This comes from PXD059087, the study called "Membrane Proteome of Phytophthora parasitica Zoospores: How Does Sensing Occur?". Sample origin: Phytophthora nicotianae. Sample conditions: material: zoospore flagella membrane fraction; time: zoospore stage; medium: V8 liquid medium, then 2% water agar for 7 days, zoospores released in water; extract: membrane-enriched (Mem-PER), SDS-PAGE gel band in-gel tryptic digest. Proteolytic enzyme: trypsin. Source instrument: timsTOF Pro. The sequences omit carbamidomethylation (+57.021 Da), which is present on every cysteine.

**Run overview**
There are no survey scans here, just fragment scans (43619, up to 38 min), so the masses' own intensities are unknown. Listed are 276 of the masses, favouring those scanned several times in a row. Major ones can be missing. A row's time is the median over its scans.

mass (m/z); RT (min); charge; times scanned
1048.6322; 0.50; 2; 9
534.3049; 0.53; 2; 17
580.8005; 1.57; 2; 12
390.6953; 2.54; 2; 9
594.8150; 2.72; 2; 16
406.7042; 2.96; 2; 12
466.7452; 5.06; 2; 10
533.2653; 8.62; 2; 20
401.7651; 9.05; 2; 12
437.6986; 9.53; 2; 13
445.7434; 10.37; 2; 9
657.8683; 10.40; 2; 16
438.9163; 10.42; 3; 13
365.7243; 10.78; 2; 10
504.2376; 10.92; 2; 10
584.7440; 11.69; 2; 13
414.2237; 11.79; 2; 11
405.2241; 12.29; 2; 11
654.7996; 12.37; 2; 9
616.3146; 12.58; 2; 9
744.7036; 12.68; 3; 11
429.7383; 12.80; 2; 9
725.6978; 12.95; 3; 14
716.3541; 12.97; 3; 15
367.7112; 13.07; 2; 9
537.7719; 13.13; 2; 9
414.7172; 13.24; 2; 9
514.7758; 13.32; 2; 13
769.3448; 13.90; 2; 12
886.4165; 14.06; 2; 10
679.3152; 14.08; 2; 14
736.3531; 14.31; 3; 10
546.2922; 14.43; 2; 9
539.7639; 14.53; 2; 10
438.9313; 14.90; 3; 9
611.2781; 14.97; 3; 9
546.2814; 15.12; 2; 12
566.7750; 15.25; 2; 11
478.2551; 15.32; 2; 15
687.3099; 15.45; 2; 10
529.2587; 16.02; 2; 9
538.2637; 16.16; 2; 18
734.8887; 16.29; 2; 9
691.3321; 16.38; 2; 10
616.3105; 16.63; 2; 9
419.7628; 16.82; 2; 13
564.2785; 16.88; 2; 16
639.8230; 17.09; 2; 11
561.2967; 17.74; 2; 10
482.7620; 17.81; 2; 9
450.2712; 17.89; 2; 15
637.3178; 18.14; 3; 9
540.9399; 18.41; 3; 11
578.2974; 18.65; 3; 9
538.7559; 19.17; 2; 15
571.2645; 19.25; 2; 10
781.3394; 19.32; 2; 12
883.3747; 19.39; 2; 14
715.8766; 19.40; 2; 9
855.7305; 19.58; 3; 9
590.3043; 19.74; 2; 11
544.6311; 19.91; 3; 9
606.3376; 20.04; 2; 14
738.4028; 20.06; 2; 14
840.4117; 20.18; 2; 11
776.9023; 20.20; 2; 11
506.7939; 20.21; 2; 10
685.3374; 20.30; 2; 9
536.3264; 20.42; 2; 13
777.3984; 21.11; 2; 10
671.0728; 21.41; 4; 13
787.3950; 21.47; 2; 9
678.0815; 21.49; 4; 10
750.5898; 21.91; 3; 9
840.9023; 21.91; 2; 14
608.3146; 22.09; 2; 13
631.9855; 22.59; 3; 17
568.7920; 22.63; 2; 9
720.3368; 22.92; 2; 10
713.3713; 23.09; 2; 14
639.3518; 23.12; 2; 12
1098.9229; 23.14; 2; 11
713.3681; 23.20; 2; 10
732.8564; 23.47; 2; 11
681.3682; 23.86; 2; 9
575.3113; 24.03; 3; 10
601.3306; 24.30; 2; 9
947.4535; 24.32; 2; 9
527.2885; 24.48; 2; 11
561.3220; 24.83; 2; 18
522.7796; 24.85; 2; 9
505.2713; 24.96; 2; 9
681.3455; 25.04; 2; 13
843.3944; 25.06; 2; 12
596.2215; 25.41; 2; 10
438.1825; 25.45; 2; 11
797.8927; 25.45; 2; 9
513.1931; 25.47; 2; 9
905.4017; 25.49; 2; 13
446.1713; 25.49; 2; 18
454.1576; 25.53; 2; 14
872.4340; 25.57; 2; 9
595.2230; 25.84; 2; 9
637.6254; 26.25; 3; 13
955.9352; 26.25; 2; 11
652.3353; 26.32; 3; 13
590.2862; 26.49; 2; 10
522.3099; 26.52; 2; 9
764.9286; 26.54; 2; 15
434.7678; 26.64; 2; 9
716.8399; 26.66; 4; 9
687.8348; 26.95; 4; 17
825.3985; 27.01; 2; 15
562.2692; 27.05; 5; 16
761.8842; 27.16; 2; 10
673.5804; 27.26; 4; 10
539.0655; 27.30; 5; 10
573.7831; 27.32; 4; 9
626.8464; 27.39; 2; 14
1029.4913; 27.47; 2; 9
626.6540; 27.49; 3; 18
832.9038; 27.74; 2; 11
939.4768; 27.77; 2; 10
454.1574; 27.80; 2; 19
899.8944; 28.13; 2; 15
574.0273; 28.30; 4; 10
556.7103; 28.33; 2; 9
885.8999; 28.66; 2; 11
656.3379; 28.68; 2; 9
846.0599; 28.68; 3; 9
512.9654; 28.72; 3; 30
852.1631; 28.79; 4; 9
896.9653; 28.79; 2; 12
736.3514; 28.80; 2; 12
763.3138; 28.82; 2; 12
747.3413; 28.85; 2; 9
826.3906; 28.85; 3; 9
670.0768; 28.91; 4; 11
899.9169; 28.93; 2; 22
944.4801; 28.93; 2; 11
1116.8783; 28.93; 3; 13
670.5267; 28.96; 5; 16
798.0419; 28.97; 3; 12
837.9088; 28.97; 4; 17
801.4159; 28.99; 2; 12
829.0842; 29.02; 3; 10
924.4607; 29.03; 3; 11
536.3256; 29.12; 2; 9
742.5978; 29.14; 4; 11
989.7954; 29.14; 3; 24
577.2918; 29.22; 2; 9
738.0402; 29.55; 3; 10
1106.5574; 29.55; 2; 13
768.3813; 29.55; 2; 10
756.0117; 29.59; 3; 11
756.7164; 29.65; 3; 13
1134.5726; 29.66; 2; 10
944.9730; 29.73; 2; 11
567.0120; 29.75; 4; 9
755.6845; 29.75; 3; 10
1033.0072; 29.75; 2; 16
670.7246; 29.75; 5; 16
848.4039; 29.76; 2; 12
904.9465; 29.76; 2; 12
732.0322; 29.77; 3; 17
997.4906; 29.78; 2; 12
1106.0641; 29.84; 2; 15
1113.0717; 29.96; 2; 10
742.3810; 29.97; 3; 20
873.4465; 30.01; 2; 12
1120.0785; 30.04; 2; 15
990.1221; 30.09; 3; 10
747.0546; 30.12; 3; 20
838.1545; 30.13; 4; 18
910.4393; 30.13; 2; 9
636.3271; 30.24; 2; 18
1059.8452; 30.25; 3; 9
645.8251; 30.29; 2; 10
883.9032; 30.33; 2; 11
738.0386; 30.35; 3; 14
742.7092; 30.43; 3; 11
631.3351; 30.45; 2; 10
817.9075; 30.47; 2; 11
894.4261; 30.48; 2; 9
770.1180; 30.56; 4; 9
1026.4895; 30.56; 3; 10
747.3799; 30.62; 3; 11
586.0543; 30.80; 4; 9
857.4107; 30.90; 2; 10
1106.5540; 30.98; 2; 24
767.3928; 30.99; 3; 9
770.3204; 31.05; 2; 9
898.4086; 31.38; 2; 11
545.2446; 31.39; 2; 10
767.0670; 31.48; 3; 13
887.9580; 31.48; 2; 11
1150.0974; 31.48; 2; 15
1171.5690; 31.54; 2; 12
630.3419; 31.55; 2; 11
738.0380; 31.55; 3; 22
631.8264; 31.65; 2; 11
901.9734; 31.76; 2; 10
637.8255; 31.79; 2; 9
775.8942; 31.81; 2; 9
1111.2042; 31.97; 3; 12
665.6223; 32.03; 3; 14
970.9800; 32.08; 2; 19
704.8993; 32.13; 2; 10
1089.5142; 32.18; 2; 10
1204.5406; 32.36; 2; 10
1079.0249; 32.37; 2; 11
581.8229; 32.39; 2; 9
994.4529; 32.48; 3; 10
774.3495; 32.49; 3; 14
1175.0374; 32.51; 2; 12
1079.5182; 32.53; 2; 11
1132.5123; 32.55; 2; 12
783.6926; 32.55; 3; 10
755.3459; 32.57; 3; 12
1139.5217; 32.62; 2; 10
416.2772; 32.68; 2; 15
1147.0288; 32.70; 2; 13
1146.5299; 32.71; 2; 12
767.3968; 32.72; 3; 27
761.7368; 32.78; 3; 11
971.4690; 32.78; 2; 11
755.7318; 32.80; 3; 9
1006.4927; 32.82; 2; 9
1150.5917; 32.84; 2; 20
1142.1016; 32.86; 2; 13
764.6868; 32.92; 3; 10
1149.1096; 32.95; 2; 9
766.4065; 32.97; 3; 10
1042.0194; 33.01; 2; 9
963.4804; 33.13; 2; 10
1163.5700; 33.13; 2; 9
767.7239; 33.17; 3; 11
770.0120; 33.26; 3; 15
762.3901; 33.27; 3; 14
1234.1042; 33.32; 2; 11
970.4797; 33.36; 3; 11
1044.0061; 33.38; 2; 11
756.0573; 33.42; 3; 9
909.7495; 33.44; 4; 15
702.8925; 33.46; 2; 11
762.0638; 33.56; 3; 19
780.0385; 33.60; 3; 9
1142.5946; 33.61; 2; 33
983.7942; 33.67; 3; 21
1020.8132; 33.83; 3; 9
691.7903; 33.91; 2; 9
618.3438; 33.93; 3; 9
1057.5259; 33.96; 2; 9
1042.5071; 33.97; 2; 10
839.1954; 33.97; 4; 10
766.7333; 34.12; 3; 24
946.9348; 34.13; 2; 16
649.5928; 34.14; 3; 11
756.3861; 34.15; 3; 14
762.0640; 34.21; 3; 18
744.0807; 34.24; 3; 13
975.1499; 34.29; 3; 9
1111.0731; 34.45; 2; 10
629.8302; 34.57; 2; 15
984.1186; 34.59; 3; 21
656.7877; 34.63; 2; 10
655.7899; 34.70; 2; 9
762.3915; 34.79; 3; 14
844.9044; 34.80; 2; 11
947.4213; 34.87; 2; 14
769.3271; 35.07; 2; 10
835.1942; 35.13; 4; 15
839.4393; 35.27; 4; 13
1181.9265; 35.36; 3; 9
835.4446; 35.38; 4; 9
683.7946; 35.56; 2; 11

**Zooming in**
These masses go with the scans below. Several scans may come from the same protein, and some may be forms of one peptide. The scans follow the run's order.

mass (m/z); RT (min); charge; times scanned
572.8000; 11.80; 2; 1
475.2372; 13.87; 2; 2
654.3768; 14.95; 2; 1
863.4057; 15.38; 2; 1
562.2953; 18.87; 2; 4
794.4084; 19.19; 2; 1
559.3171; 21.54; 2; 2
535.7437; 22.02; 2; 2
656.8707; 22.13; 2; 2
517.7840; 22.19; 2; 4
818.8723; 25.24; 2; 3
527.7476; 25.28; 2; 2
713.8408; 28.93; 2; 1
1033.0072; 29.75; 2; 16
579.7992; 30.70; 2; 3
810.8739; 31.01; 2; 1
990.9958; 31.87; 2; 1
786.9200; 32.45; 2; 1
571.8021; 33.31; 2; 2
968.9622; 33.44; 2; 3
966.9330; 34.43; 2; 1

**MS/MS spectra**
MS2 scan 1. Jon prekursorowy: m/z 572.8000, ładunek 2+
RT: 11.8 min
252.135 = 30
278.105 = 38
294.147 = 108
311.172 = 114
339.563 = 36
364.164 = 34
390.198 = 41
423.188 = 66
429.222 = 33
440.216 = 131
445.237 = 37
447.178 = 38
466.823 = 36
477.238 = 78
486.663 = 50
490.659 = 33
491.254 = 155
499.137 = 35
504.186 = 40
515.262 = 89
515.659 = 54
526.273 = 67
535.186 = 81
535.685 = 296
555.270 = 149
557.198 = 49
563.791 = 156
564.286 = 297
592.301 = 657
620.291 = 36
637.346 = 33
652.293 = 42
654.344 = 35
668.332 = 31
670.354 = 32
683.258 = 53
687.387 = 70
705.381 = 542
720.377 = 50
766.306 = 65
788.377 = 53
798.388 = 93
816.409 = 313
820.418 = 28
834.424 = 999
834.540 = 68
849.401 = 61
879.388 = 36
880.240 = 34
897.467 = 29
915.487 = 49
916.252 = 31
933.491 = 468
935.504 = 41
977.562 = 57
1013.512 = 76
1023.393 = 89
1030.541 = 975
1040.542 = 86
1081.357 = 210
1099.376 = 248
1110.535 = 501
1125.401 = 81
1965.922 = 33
ID: NPVELTTENK
Confidence: very high
Fragment assignments: 294.15: b3-NH3 | 311.17: b3 | 390.20: y3 | 423.19: b4-NH3 | 440.22: b4 | 491.25: y4 | 563.79: precursor-H2O++ | 564.29: precursor-NH3++ | 592.30: y5 | 654.34: b6 | 705.38: y6 | 816.41: y7-H2O | 834.42: y7 | 915.49: y8-H2O | 933.49: y8 | 1013.51: y9-NH3 | 1030.54: y9

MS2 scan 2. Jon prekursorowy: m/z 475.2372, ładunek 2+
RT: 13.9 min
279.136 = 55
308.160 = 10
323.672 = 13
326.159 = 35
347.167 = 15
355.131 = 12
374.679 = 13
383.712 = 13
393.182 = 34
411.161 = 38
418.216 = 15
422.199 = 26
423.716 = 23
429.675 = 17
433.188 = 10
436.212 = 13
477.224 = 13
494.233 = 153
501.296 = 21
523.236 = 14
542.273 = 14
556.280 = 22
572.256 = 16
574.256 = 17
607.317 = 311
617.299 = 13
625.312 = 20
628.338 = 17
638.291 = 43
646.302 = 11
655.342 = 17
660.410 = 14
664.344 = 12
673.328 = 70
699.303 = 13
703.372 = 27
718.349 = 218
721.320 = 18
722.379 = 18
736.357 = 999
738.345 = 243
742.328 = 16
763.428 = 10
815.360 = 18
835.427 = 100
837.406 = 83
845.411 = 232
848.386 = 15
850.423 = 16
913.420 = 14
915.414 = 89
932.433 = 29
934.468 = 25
ID: NVEITMDK
Confidence: very high
Fragment assignments: 393.18: y3 | 418.22: y7++ | 494.23: y4 | 607.32: y5 | 718.35: y6-H2O | 736.36: y6 | 835.43: y7

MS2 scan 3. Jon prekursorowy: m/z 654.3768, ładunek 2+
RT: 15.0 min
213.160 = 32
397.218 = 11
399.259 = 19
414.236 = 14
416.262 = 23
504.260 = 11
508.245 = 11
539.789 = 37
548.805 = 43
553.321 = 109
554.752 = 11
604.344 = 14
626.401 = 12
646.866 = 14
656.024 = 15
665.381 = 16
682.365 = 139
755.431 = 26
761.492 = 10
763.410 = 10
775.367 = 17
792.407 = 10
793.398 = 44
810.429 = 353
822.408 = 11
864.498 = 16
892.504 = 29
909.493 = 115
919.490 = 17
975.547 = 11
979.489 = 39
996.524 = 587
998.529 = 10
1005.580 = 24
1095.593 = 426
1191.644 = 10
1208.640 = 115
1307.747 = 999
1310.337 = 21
ID: VLVSVQEHIQR
Confidence: very high
Fragment assignments: 213.16: b2 | 399.26: b4 | 414.24: int(VSVQ) | 416.26: y3 | 539.79: y9-NH3++ | 553.32: y4 | 682.37: y5 | 755.43: b7 | 792.41: y6-H2O | 793.40: y6-NH3 | 810.43: y6 | 909.49: y7 | 979.49: y8-NH3 | 996.52: y8 | 1005.58: b9 | 1095.59: y9 | 1191.64: y10-NH3 | 1307.75: precursor

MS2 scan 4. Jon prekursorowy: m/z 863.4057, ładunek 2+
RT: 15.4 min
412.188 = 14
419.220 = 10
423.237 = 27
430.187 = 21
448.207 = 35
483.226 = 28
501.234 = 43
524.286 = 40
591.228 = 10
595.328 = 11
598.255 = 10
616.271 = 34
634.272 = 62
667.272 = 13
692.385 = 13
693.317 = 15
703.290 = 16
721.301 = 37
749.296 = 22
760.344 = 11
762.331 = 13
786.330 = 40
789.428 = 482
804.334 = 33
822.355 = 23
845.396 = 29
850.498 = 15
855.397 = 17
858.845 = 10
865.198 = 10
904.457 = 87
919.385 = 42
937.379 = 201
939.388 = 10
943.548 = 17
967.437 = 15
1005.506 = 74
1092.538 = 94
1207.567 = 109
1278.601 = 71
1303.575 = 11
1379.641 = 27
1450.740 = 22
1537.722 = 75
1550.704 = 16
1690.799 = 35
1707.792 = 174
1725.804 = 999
ID: STSATADSTDPPATTFR
Confidence: very high
Fragment assignments: 423.24: y3 | 448.21: b5 | 501.23: b6-H2O | 524.29: y4 | 595.33: y5 | 634.27: b7 | 703.29: b8-H2O | 721.30: b8 | 789.43: y7 | 804.33: b9-H2O | 822.36: b9 | 904.46: y8 | 937.38: b10 | 1005.51: y9 | 1092.54: y10 | 1207.57: y11 | 1278.60: y12 | 1303.58: b14 | 1379.64: y13 | 1537.72: y15 | 1725.80: precursor

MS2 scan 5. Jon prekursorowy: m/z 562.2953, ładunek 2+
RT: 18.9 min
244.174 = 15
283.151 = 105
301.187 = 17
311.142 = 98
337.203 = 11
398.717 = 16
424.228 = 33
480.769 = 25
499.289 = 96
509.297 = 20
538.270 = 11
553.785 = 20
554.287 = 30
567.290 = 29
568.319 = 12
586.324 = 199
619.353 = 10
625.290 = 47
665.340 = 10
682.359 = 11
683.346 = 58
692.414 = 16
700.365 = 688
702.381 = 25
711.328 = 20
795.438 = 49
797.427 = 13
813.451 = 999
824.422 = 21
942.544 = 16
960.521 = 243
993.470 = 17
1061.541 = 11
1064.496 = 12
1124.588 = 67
ID: YFINSPTGPK
Confidence: very high
Fragment assignments: 283.15: a2 | 301.19: y3 | 311.14: b2 | 398.72: y8-NH3++ | 424.23: b3 | 480.77: y9++ | 499.29: y5 | 538.27: b4 | 553.79: precursor-NH3++ | 568.32: y6-H2O | 586.32: y6 | 625.29: b5 | 682.36: y7-H2O | 683.35: y7-NH3 | 700.37: y7 | 795.44: y8-H2O | 813.45: y8 | 960.52: y9

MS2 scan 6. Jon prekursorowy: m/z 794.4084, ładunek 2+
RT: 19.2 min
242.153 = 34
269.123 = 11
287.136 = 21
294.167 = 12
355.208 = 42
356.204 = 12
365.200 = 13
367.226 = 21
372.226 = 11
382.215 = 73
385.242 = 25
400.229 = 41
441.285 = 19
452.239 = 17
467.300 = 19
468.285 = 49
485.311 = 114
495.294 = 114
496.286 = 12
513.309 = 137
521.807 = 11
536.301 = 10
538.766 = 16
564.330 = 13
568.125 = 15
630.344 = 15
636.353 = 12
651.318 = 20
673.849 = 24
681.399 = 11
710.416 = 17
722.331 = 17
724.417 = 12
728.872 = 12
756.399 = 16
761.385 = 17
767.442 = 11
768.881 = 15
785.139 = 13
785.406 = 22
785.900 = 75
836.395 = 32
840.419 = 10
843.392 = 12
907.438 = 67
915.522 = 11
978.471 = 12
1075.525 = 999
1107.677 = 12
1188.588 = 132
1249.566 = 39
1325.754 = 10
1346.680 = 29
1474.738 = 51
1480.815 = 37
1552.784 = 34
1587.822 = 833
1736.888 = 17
ID: LQGTIPAANAGAAMSSK
Confidence: very high
Fragment assignments: 242.15: b2 | 287.14: int(QGT) | 372.23: a4 | 382.22: b4-H2O | 400.23: b4 | 485.31: a5 | 495.29: b5-H2O | 496.29: b5-NH3 | 513.31: b5 | 651.32: y7 | 673.85: y15++ | 681.40: b7 | 728.87: y16-H2O++ | 785.41: precursor-H2O++ | 785.90: precursor-NH3++ | 836.40: y9 | 907.44: y10 | 978.47: y11 | 1075.53: y12 | 1346.68: y15 | 1474.74: y16 | 1587.82: precursor

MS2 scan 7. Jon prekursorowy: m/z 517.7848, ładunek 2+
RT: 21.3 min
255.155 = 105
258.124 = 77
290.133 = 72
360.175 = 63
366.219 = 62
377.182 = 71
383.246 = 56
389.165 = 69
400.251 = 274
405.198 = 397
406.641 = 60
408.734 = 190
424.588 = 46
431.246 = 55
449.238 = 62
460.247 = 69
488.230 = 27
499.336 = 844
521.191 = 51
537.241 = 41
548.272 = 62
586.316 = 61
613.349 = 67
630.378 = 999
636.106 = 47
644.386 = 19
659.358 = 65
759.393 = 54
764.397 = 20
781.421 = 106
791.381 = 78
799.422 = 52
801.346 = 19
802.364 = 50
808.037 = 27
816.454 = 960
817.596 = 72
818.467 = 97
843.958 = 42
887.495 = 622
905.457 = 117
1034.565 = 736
ID: FAWMVKPR
Confidence: very high
Fragment assignments: 258.12: int(AW) | 383.25: y3-NH3 | 389.17: int(AWM) | 405.20: b3 | 408.73: y6++ | 499.34: y4 | 613.35: y5-NH3 | 630.38: y5 | 799.42: y6-NH3 | 816.45: y6 | 887.50: y7 | 1034.57: precursor

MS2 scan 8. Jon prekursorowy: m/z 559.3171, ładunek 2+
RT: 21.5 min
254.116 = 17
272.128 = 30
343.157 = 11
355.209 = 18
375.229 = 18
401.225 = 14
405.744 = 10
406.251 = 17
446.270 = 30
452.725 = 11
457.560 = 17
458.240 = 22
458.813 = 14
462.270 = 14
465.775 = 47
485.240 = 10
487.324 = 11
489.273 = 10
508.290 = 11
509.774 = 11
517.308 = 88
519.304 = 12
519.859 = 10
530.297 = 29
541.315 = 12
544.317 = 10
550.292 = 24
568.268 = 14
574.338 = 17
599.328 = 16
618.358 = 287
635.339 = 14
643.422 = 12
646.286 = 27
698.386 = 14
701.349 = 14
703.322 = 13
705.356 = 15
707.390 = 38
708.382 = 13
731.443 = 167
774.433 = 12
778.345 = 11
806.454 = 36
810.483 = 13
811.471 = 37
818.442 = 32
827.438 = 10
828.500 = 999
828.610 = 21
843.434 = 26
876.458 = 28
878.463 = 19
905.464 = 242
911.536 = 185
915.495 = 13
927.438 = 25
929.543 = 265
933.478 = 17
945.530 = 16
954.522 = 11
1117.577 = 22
ID: STTPITAALSR
Confidence: very high
Fragment assignments: 272.13: b3-H2O | 375.23: y3 | 405.74: y8-H2O++ | 446.27: y4 | 517.31: y5 | 618.36: y6 | 731.44: y7 | 810.48: y8-H2O | 811.47: y8-NH3 | 828.50: y8 | 911.54: y9-H2O | 929.54: y9

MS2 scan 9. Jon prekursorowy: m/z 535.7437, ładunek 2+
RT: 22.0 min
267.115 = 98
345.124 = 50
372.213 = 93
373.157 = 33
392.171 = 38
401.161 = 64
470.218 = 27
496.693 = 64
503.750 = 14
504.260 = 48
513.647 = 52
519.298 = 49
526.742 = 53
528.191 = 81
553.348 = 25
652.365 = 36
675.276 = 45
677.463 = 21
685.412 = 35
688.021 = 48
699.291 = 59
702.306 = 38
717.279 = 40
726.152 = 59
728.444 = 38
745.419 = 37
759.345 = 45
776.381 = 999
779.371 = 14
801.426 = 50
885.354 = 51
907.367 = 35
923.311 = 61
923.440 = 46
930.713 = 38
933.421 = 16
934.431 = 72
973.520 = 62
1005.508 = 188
ID: M[Oxidation]FPCFPQK
Confidence: high
Fragment assignments: 267.12: a2 | 392.17: b3 | 519.30: y4 | 526.74: precursor-H2O++ | 759.35: y6-NH3 | 776.38: y6 | 923.44: y7

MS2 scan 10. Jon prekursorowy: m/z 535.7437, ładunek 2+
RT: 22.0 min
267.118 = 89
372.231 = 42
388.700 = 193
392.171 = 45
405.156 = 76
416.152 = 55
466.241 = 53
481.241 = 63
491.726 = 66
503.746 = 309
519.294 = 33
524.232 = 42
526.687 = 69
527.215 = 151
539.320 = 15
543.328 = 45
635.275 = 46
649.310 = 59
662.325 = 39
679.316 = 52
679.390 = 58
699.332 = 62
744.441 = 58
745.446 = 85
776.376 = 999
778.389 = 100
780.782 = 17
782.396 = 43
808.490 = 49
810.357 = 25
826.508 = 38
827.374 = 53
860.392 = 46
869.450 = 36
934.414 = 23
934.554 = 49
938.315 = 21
The same precursor as scan 9 and at about the same time. The peaks in common include that scan's b3, y4 and y6.
ID: M[Oxidation]FPCFPQK
Confidence: very high
Fragment assignments: 267.12: a2 | 372.23: y3 | 392.17: b3 | 503.75: precursor-CH4SO++ | 519.29: y4 | 679.32: y5 | 776.38: y6

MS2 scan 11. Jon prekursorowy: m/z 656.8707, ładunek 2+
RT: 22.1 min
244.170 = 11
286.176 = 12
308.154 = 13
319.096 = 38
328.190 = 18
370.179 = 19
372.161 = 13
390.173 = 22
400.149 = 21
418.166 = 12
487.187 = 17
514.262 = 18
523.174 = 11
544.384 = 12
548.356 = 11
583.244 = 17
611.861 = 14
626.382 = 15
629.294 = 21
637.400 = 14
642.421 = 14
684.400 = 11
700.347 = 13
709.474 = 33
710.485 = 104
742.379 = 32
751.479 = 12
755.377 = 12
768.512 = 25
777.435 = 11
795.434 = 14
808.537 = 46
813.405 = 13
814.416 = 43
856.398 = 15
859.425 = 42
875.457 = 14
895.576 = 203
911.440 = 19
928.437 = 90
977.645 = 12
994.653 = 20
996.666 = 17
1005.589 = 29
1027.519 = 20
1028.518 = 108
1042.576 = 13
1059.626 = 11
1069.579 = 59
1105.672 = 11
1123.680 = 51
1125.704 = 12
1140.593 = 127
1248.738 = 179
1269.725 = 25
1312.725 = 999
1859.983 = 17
ID: [Acetyl]-M[Oxidation]EVSVVRPIPK
Confidence: very high
Fragment assignments: 244.17: y2 | 286.18: int(VSV) | 319.10: b2 | 390.17: a3 | 400.15: b3-H2O | 418.17: b3 | 487.19: b4-H2O | 709.47: y6 | 795.43: b7-CH4SO | 808.54: y7 | 859.43: b7 | 895.58: y8 | 994.65: y9 | 1069.58: b9 | 1105.67: y10-H2O | 1123.68: y10

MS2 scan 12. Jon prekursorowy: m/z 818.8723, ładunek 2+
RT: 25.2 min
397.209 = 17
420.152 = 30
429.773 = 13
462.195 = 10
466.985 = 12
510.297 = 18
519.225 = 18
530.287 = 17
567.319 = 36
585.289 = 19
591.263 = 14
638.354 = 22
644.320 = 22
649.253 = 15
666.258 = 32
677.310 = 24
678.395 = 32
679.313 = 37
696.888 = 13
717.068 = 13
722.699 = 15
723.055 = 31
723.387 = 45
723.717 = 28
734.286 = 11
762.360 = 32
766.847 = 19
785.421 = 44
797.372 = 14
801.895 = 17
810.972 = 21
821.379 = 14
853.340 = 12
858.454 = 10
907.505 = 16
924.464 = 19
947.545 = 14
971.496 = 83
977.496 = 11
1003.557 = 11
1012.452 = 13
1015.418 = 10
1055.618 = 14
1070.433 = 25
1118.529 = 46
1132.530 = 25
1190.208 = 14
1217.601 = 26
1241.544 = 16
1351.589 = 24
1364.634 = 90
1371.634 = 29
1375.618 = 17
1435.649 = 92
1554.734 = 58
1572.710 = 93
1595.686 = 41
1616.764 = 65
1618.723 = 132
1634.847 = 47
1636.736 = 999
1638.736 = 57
ID: NSAM[Oxidation]VM[Oxidation]GEFAGLYSK
Confidence: very high
Fragment assignments: 397.21: y3 | 420.15: b4 | 510.30: y4 | 519.23: b5 | 567.32: y5 | 638.35: y6 | 666.26: b6 | 785.42: y7 | 971.50: y9 | 1070.43: b10 | 1118.53: y10 | 1217.60: y11 | 1364.63: y12 | 1435.65: y13 | 1636.74: precursor

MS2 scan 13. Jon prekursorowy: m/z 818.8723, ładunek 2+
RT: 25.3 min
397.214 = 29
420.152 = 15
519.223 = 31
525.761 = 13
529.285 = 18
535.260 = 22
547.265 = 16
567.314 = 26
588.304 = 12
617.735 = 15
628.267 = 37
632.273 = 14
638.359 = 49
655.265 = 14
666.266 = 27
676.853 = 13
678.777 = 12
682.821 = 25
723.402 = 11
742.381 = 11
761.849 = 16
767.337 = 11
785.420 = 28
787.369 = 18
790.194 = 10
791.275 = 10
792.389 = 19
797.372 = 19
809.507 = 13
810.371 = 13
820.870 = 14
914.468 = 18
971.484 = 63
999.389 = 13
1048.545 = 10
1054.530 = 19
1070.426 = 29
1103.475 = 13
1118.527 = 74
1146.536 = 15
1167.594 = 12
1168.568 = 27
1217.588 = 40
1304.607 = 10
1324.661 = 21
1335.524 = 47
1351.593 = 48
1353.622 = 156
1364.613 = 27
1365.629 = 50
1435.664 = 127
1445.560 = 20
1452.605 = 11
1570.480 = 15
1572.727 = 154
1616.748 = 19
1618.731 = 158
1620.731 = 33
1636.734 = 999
The same precursor as scan 12 and at about the same time. Recurring here: that scan's y5, y6, y7, y9, y10, y11, y12 and y13.
ID: NSAM[Oxidation]VM[Oxidation]GEFAGLYSK
Confidence: very high
Fragment assignments: 397.21: y3 | 420.15: b4 | 519.22: b5 | 567.31: y5 | 638.36: y6 | 666.27: b6 | 682.82: y12++ | 761.85: y14++ | 785.42: y7 | 810.37: precursor-NH3++ | 914.47: y8 | 971.48: y9 | 999.39: b9 | 1070.43: b10 | 1118.53: y10 | 1217.59: y11 | 1364.61: y12 | 1435.66: y13 | 1636.73: precursor

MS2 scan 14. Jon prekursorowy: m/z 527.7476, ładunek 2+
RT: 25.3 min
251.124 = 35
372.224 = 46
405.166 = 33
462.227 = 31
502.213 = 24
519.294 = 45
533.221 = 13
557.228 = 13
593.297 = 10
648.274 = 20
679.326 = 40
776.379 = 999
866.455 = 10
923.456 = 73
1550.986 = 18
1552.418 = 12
Compared with scan 9, this peptide measures about 15.99 Da lighter. The peaks in common include that scan's y4, y6 and y7.
ID: MFPCFPQK
Confidence: very high
Fragment assignments: 251.12: a2 | 372.22: y3 | 462.23: y7++ | 502.21: int(PCFP) | 519.29: y4 | 533.22: int(CFPQ) | 679.33: y5 | 776.38: y6 | 923.46: y7

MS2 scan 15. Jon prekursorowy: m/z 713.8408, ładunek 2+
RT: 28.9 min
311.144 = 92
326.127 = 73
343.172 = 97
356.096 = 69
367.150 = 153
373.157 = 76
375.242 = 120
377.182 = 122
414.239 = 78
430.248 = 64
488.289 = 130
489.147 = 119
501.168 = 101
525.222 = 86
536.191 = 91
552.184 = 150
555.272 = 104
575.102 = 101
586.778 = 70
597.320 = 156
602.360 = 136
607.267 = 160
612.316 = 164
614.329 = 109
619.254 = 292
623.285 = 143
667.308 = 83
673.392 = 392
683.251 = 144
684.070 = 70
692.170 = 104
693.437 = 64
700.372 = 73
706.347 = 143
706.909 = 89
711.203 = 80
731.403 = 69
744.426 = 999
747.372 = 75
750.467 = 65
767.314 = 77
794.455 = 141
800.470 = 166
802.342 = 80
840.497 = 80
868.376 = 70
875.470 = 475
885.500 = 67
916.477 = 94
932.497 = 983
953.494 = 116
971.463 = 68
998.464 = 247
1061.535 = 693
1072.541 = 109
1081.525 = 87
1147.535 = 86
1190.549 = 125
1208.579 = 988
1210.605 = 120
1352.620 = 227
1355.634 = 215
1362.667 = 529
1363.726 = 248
ID: AFM[Oxidation]EGMAALNDIK
Confidence: very high
Fragment assignments: 602.36: y5 | 619.25: b6-CH4SO | 673.39: y6 | 683.25: b6 | 744.43: y7 | 875.47: y8 | 932.50: y9 | 1061.54: y10 | 1190.55: y11-H2O | 1208.58: y11 | 1355.63: y12

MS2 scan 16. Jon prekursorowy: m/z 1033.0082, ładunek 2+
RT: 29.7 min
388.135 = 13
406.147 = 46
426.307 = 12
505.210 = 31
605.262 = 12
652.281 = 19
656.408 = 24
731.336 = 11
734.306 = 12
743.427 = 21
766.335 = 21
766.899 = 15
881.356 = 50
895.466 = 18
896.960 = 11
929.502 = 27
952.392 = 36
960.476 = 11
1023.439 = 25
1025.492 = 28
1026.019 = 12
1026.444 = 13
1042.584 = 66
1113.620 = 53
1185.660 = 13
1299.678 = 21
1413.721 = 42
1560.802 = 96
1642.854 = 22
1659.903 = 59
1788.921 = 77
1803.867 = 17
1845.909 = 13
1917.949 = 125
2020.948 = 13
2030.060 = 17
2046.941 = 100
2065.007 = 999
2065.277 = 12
ID: KVVVTESGELAADNFVEEE
Confidence: very high
Fragment assignments: 388.14: y3-H2O | 406.15: y3 | 426.31: b4 | 505.21: y4 | 652.28: y5 | 656.41: b6 | 743.43: b7 | 766.34: y6 | 881.36: y7 | 929.50: b9 | 952.39: y8 | 1023.44: y9 | 1042.58: b10 | 1113.62: b11 | 1299.68: b13 | 1413.72: b14 | 1560.80: b15 | 1642.85: b16-NH3 | 1788.92: b17 | 1917.95: b18 | 2065.01: precursor

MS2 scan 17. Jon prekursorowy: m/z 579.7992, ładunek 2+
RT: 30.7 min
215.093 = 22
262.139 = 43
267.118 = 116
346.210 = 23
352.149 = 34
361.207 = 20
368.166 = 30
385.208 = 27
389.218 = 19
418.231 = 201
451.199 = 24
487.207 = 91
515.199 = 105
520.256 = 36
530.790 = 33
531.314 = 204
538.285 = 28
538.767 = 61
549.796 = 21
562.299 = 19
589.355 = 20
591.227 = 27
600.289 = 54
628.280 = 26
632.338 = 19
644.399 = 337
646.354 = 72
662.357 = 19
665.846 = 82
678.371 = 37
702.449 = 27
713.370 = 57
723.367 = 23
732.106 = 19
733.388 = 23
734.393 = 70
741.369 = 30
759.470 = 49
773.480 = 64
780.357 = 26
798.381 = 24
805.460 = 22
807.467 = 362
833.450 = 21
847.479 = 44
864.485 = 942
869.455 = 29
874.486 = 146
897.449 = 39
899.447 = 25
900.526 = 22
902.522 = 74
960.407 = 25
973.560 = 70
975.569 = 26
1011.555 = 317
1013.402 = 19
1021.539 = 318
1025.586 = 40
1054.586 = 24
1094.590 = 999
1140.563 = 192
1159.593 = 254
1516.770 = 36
ID: M[Oxidation]FGYLLGVDK
Confidence: very high
Fragment assignments: 262.14: y2 | 267.12: a2 | 361.21: y3 | 385.21: int(LGVD) | 418.23: y4 | 451.20: b4-CH4SO | 515.20: b4 | 531.31: y5 | 600.29: a5 | 628.28: b5 | 644.40: y6 | 713.37: a6 | 723.37: b6-H2O | 734.39: b7-CH4SO | 741.37: b6 | 798.38: b7 | 807.47: y7 | 864.49: y8 | 869.46: a8 | 897.45: b8 | 1011.56: y9

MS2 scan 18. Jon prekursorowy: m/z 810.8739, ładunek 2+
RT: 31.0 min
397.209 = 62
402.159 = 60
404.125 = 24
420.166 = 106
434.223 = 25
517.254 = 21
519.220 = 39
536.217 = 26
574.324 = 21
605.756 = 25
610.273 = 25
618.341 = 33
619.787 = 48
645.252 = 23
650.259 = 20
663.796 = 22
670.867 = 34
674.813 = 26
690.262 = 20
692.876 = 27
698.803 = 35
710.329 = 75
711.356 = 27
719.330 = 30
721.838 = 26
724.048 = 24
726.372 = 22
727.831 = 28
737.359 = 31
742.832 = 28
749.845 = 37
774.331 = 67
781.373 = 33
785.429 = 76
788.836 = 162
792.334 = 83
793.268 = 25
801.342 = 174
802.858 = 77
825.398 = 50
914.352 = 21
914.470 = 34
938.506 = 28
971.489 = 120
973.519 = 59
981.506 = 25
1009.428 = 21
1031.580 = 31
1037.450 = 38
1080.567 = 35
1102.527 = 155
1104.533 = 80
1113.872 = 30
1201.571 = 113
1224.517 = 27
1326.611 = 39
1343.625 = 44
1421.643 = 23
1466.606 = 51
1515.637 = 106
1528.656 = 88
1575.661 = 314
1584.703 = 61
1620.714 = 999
Relative to scan 12, the neutral mass is about 16.00 Da lighter. Shared peaks include scan 12's b5, y3, y7 and y9. Moved by the same mass: scan 12's b6 to 650.26, y10 to 1102.53.
ID: NSAM[Oxidation]VMGEFAGLYSK
Confidence: very high
Fragment assignments: 397.21: y3 | 519.22: b5 | 650.26: b6 | 674.81: y12++ | 690.26: b7-NH3 | 710.33: y13++ | 785.43: y7 | 914.47: y8 | 971.49: y9 | 1102.53: y10 | 1201.57: y11 | 1224.52: b12

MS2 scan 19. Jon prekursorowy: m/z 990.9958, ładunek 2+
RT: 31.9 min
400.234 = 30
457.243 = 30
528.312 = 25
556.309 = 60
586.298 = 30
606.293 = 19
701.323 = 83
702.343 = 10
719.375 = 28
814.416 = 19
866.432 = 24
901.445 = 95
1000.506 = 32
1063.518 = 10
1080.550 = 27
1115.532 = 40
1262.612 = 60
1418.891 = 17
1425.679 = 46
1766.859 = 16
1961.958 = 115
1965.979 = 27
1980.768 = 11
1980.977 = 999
ID: ITNQVYFDVSIDGEPAGR
Confidence: very high
Fragment assignments: 400.23: y4 | 457.24: b4 | 556.31: b5 | 586.30: y6 | 701.32: y7 | 702.34: b6-NH3 | 719.38: b6 | 814.42: y8 | 866.43: b7 | 901.45: y9 | 1000.51: y10 | 1063.52: b9-NH3 | 1080.55: b9 | 1115.53: y11 | 1262.61: y12 | 1425.68: y13 | 1766.86: y16 | 1980.98: precursor

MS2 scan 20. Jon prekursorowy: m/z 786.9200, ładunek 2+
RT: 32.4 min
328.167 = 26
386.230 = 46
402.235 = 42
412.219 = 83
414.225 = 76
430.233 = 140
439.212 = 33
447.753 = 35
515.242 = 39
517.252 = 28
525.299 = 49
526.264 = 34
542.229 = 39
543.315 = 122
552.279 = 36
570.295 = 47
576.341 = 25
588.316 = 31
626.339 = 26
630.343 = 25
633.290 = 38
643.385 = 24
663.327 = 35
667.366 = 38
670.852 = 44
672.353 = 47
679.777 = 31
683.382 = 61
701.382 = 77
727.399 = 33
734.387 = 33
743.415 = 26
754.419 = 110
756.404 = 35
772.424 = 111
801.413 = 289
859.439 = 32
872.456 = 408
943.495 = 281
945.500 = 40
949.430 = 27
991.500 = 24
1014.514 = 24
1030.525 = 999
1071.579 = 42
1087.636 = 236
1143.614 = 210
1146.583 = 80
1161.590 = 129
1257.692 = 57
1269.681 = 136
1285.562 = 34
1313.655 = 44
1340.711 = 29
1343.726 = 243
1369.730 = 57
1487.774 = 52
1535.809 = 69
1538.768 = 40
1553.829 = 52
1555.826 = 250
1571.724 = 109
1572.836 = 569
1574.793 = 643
ID: TQSLISAAPEWELK
Confidence: very high
Fragment assignments: 402.24: a4 | 412.22: b4-H2O | 430.23: b4 | 525.30: b5-H2O | 542.23: int(PEWE) | 543.32: b5 | 630.34: b6 | 672.35: y12++ | 683.38: b7-H2O | 701.38: b7 | 727.40: y13-H2O++ | 754.42: b8-H2O | 772.42: b8 | 801.41: y6 | 872.46: y7 | 943.50: y8 | 1030.53: y9 | 1143.61: y10 | 1313.66: b12 | 1343.73: y12 | 1572.84: precursor

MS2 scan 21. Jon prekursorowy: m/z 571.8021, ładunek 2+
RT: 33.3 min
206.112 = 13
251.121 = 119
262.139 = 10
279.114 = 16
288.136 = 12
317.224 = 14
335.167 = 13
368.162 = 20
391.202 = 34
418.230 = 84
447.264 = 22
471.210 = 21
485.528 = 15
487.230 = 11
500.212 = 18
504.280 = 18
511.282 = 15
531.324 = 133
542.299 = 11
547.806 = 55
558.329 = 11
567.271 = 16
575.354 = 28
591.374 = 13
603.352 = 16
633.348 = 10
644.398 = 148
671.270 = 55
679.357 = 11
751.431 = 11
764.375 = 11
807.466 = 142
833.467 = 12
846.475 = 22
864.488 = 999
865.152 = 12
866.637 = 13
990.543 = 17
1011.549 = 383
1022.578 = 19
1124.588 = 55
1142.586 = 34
Against scan 17, the neutral mass is about 15.99 Da lighter. Recurring here: that scan's y2, y4, y5, y6, y7, y8 and y9.
ID: MFGYLLGVDK
Confidence: very high
Fragment assignments: 251.12: a2 | 262.14: y2 | 279.11: b2 | 368.16: int(FGY) | 418.23: y4 | 447.26: int(GYLL) | 531.32: y5 | 644.40: y6 | 764.38: b7-H2O | 807.47: y7 | 846.48: y8-H2O | 864.49: y8 | 1011.55: y9 | 1142.59: precursor

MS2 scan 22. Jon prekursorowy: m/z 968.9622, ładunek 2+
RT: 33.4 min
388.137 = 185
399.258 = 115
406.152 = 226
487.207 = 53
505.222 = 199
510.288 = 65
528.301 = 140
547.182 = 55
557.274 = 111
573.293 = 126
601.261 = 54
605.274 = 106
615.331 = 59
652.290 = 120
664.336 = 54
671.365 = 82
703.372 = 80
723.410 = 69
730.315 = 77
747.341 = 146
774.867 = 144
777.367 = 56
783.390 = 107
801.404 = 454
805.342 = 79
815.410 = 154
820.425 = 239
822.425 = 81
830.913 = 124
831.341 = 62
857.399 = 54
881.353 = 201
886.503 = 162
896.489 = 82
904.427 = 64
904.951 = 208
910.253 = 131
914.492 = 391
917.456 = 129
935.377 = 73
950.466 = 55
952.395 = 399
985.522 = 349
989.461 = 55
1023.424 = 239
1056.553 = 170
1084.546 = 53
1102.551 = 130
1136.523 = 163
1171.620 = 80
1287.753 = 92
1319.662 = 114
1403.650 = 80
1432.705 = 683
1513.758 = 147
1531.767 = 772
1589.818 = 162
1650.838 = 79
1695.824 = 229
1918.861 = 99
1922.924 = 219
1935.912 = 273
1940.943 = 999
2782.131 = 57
Relative to scan 16, this peptide measures about 128.09 Da lighter. The peaks in common include scan 16's y3, y4, y5, y7, y8 and y9. Moved by the same mass: scan 16's b7 to 615.33 (b6 here), b9 to 801.40 (b8 here), b10 to 914.49 (b9 here), b11 to 985.52 (b10 here), b15 to 1432.71 (b14 here).
ID: VVVTESGELAADNFVEEE
Confidence: very high
Fragment assignments: 388.14: y3-H2O | 399.26: b4 | 406.15: y3 | 487.21: y4-H2O | 505.22: y4 | 510.29: b5-H2O | 528.30: b5 | 615.33: b6 | 652.29: y5 | 783.39: b8-H2O | 801.40: b8 | 881.35: y7 | 896.49: b9-H2O | 914.49: b9 | 935.38: y8-NH3 | 952.40: y8 | 985.52: b10 | 1023.42: y9 | 1056.55: b11 | 1136.52: y10 | 1432.71: b14 | 1513.76: b15-H2O | 1531.77: b15

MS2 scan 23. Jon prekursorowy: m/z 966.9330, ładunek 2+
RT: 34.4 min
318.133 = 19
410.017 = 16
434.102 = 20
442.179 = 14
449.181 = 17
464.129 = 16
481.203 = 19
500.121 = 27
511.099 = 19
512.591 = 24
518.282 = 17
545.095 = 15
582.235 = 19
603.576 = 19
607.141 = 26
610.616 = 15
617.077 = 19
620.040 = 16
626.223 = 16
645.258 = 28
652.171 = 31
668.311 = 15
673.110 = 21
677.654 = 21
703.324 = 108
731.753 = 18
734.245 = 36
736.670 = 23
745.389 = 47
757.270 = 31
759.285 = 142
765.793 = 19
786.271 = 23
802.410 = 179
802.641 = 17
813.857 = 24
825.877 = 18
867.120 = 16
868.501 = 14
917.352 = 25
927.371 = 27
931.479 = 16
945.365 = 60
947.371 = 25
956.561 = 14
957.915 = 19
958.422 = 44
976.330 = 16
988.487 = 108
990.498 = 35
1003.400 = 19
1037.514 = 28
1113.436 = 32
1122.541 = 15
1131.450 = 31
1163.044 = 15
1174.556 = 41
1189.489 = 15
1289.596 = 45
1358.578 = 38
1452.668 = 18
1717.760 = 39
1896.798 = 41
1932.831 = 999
ID: TDTYYDWWGGGLENAGK
Confidence: high
Fragment assignments: 318.13: b3 | 745.39: y8 | 759.29: b6 | 802.41: y9 | 945.37: b7 | 957.92: precursor-H2O++ | 958.42: precursor-NH3++ | 988.49: y10 | 1113.44: b8-H2O | 1131.45: b8 | 1174.56: y11 | 1289.60: y12 | 1452.67: y13

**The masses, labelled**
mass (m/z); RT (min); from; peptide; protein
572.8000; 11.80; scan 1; NPVELTTENK; Major extracellular endoglucanase (A0A0W8C5U1)
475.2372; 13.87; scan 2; NVEITMDK; Major extracellular endoglucanase (A0A0W8C5U1)
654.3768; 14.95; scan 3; VLVSVQEHIQR; Isocitrate lyase (W2I917)
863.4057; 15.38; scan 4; STSATADSTDPPATTFR; Major extracellular endoglucanase (A0A0W8C5U1)
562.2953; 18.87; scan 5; YFINSPTGPK; Mitochondrial pyruvate carrier (W2LT05)
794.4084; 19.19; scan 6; LQGTIPAANAGAAMSSK; Isocitrate lyase (W2I917)
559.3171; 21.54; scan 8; STTPITAALSR; Phorbol-ester/DAG-type domain-containing protein (W2J0W5)
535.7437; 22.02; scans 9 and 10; M[Oxidation]FPCFPQK; Major extracellular endoglucanase (A0A0W8C5U1)
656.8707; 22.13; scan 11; [Acetyl]-M[Oxidation]EVSVVRPIPK; Major extracellular endoglucanase (A0A0W8C5U1)
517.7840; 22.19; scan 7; FAWMVKPR; Mitochondrial pyruvate carrier (W2LT05)
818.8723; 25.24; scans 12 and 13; NSAM[Oxidation]VM[Oxidation]GEFAGLYSK; Major extracellular endoglucanase (A0A0W8C5U1)
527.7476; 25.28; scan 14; MFPCFPQK; Major extracellular endoglucanase (A0A0W8C5U1)
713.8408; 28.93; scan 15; AFM[Oxidation]EGMAALNDIK; Major extracellular endoglucanase (A0A0W8C5U1)
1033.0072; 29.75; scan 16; KVVVTESGELAADNFVEEE; CyPB
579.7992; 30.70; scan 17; M[Oxidation]FGYLLGVDK; Major extracellular endoglucanase (A0A0W8C5U1)
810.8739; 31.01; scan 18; NSAM[Oxidation]VMGEFAGLYSK; Major extracellular endoglucanase (A0A0W8C5U1)
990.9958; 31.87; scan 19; ITNQVYFDVSIDGEPAGR; CyPB
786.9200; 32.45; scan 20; TQSLISAAPEWELK; Phorbol-ester/DAG-type domain-containing protein (W2J0W5)
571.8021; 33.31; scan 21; MFGYLLGVDK; Major extracellular endoglucanase (A0A0W8C5U1)
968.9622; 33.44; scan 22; VVVTESGELAADNFVEEE; CyPB
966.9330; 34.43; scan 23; TDTYYDWWGGGLENAGK; Major extracellular endoglucanase (A0A0W8C5U1)

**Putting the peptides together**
- Scans 1, 2, 4, 9, 10, 11, 12, 13, 14, 15, 17, 18, 21 and 23: 9 peptides of Major extracellular endoglucanase (AM587_10010984, A0A0W8C5U1). These scans cover residues 585-612, 969-995, 1040-1072, 1136-1148 and 1152-1159 of its 1166 residues.
- Scans 3 and 6: 2 peptides of Isocitrate lyase (L916_16436, W2I917). These scans cover residues 58-74 and 229-239 of its 537 residues.
- Scans 5 and 7: 2 peptides of Mitochondrial pyruvate carrier (L914_03491, W2LT05). These scans cover residues 51-60 and 106-113 of its 149 residues.
- Scans 8 and 20: 2 peptides of Phorbol-ester/DAG-type domain-containing protein (L915_09459, W2J0W5). These scans cover residues 35-48 and 114-124 of its 1343 residues.
- Scans 16, 19 and 22: 3 peptides of Peptidyl-prolyl cis-trans isomerase (CyPB, D7F1I0). These scans cover residues 28-45 and 188-206 of its 206 residues.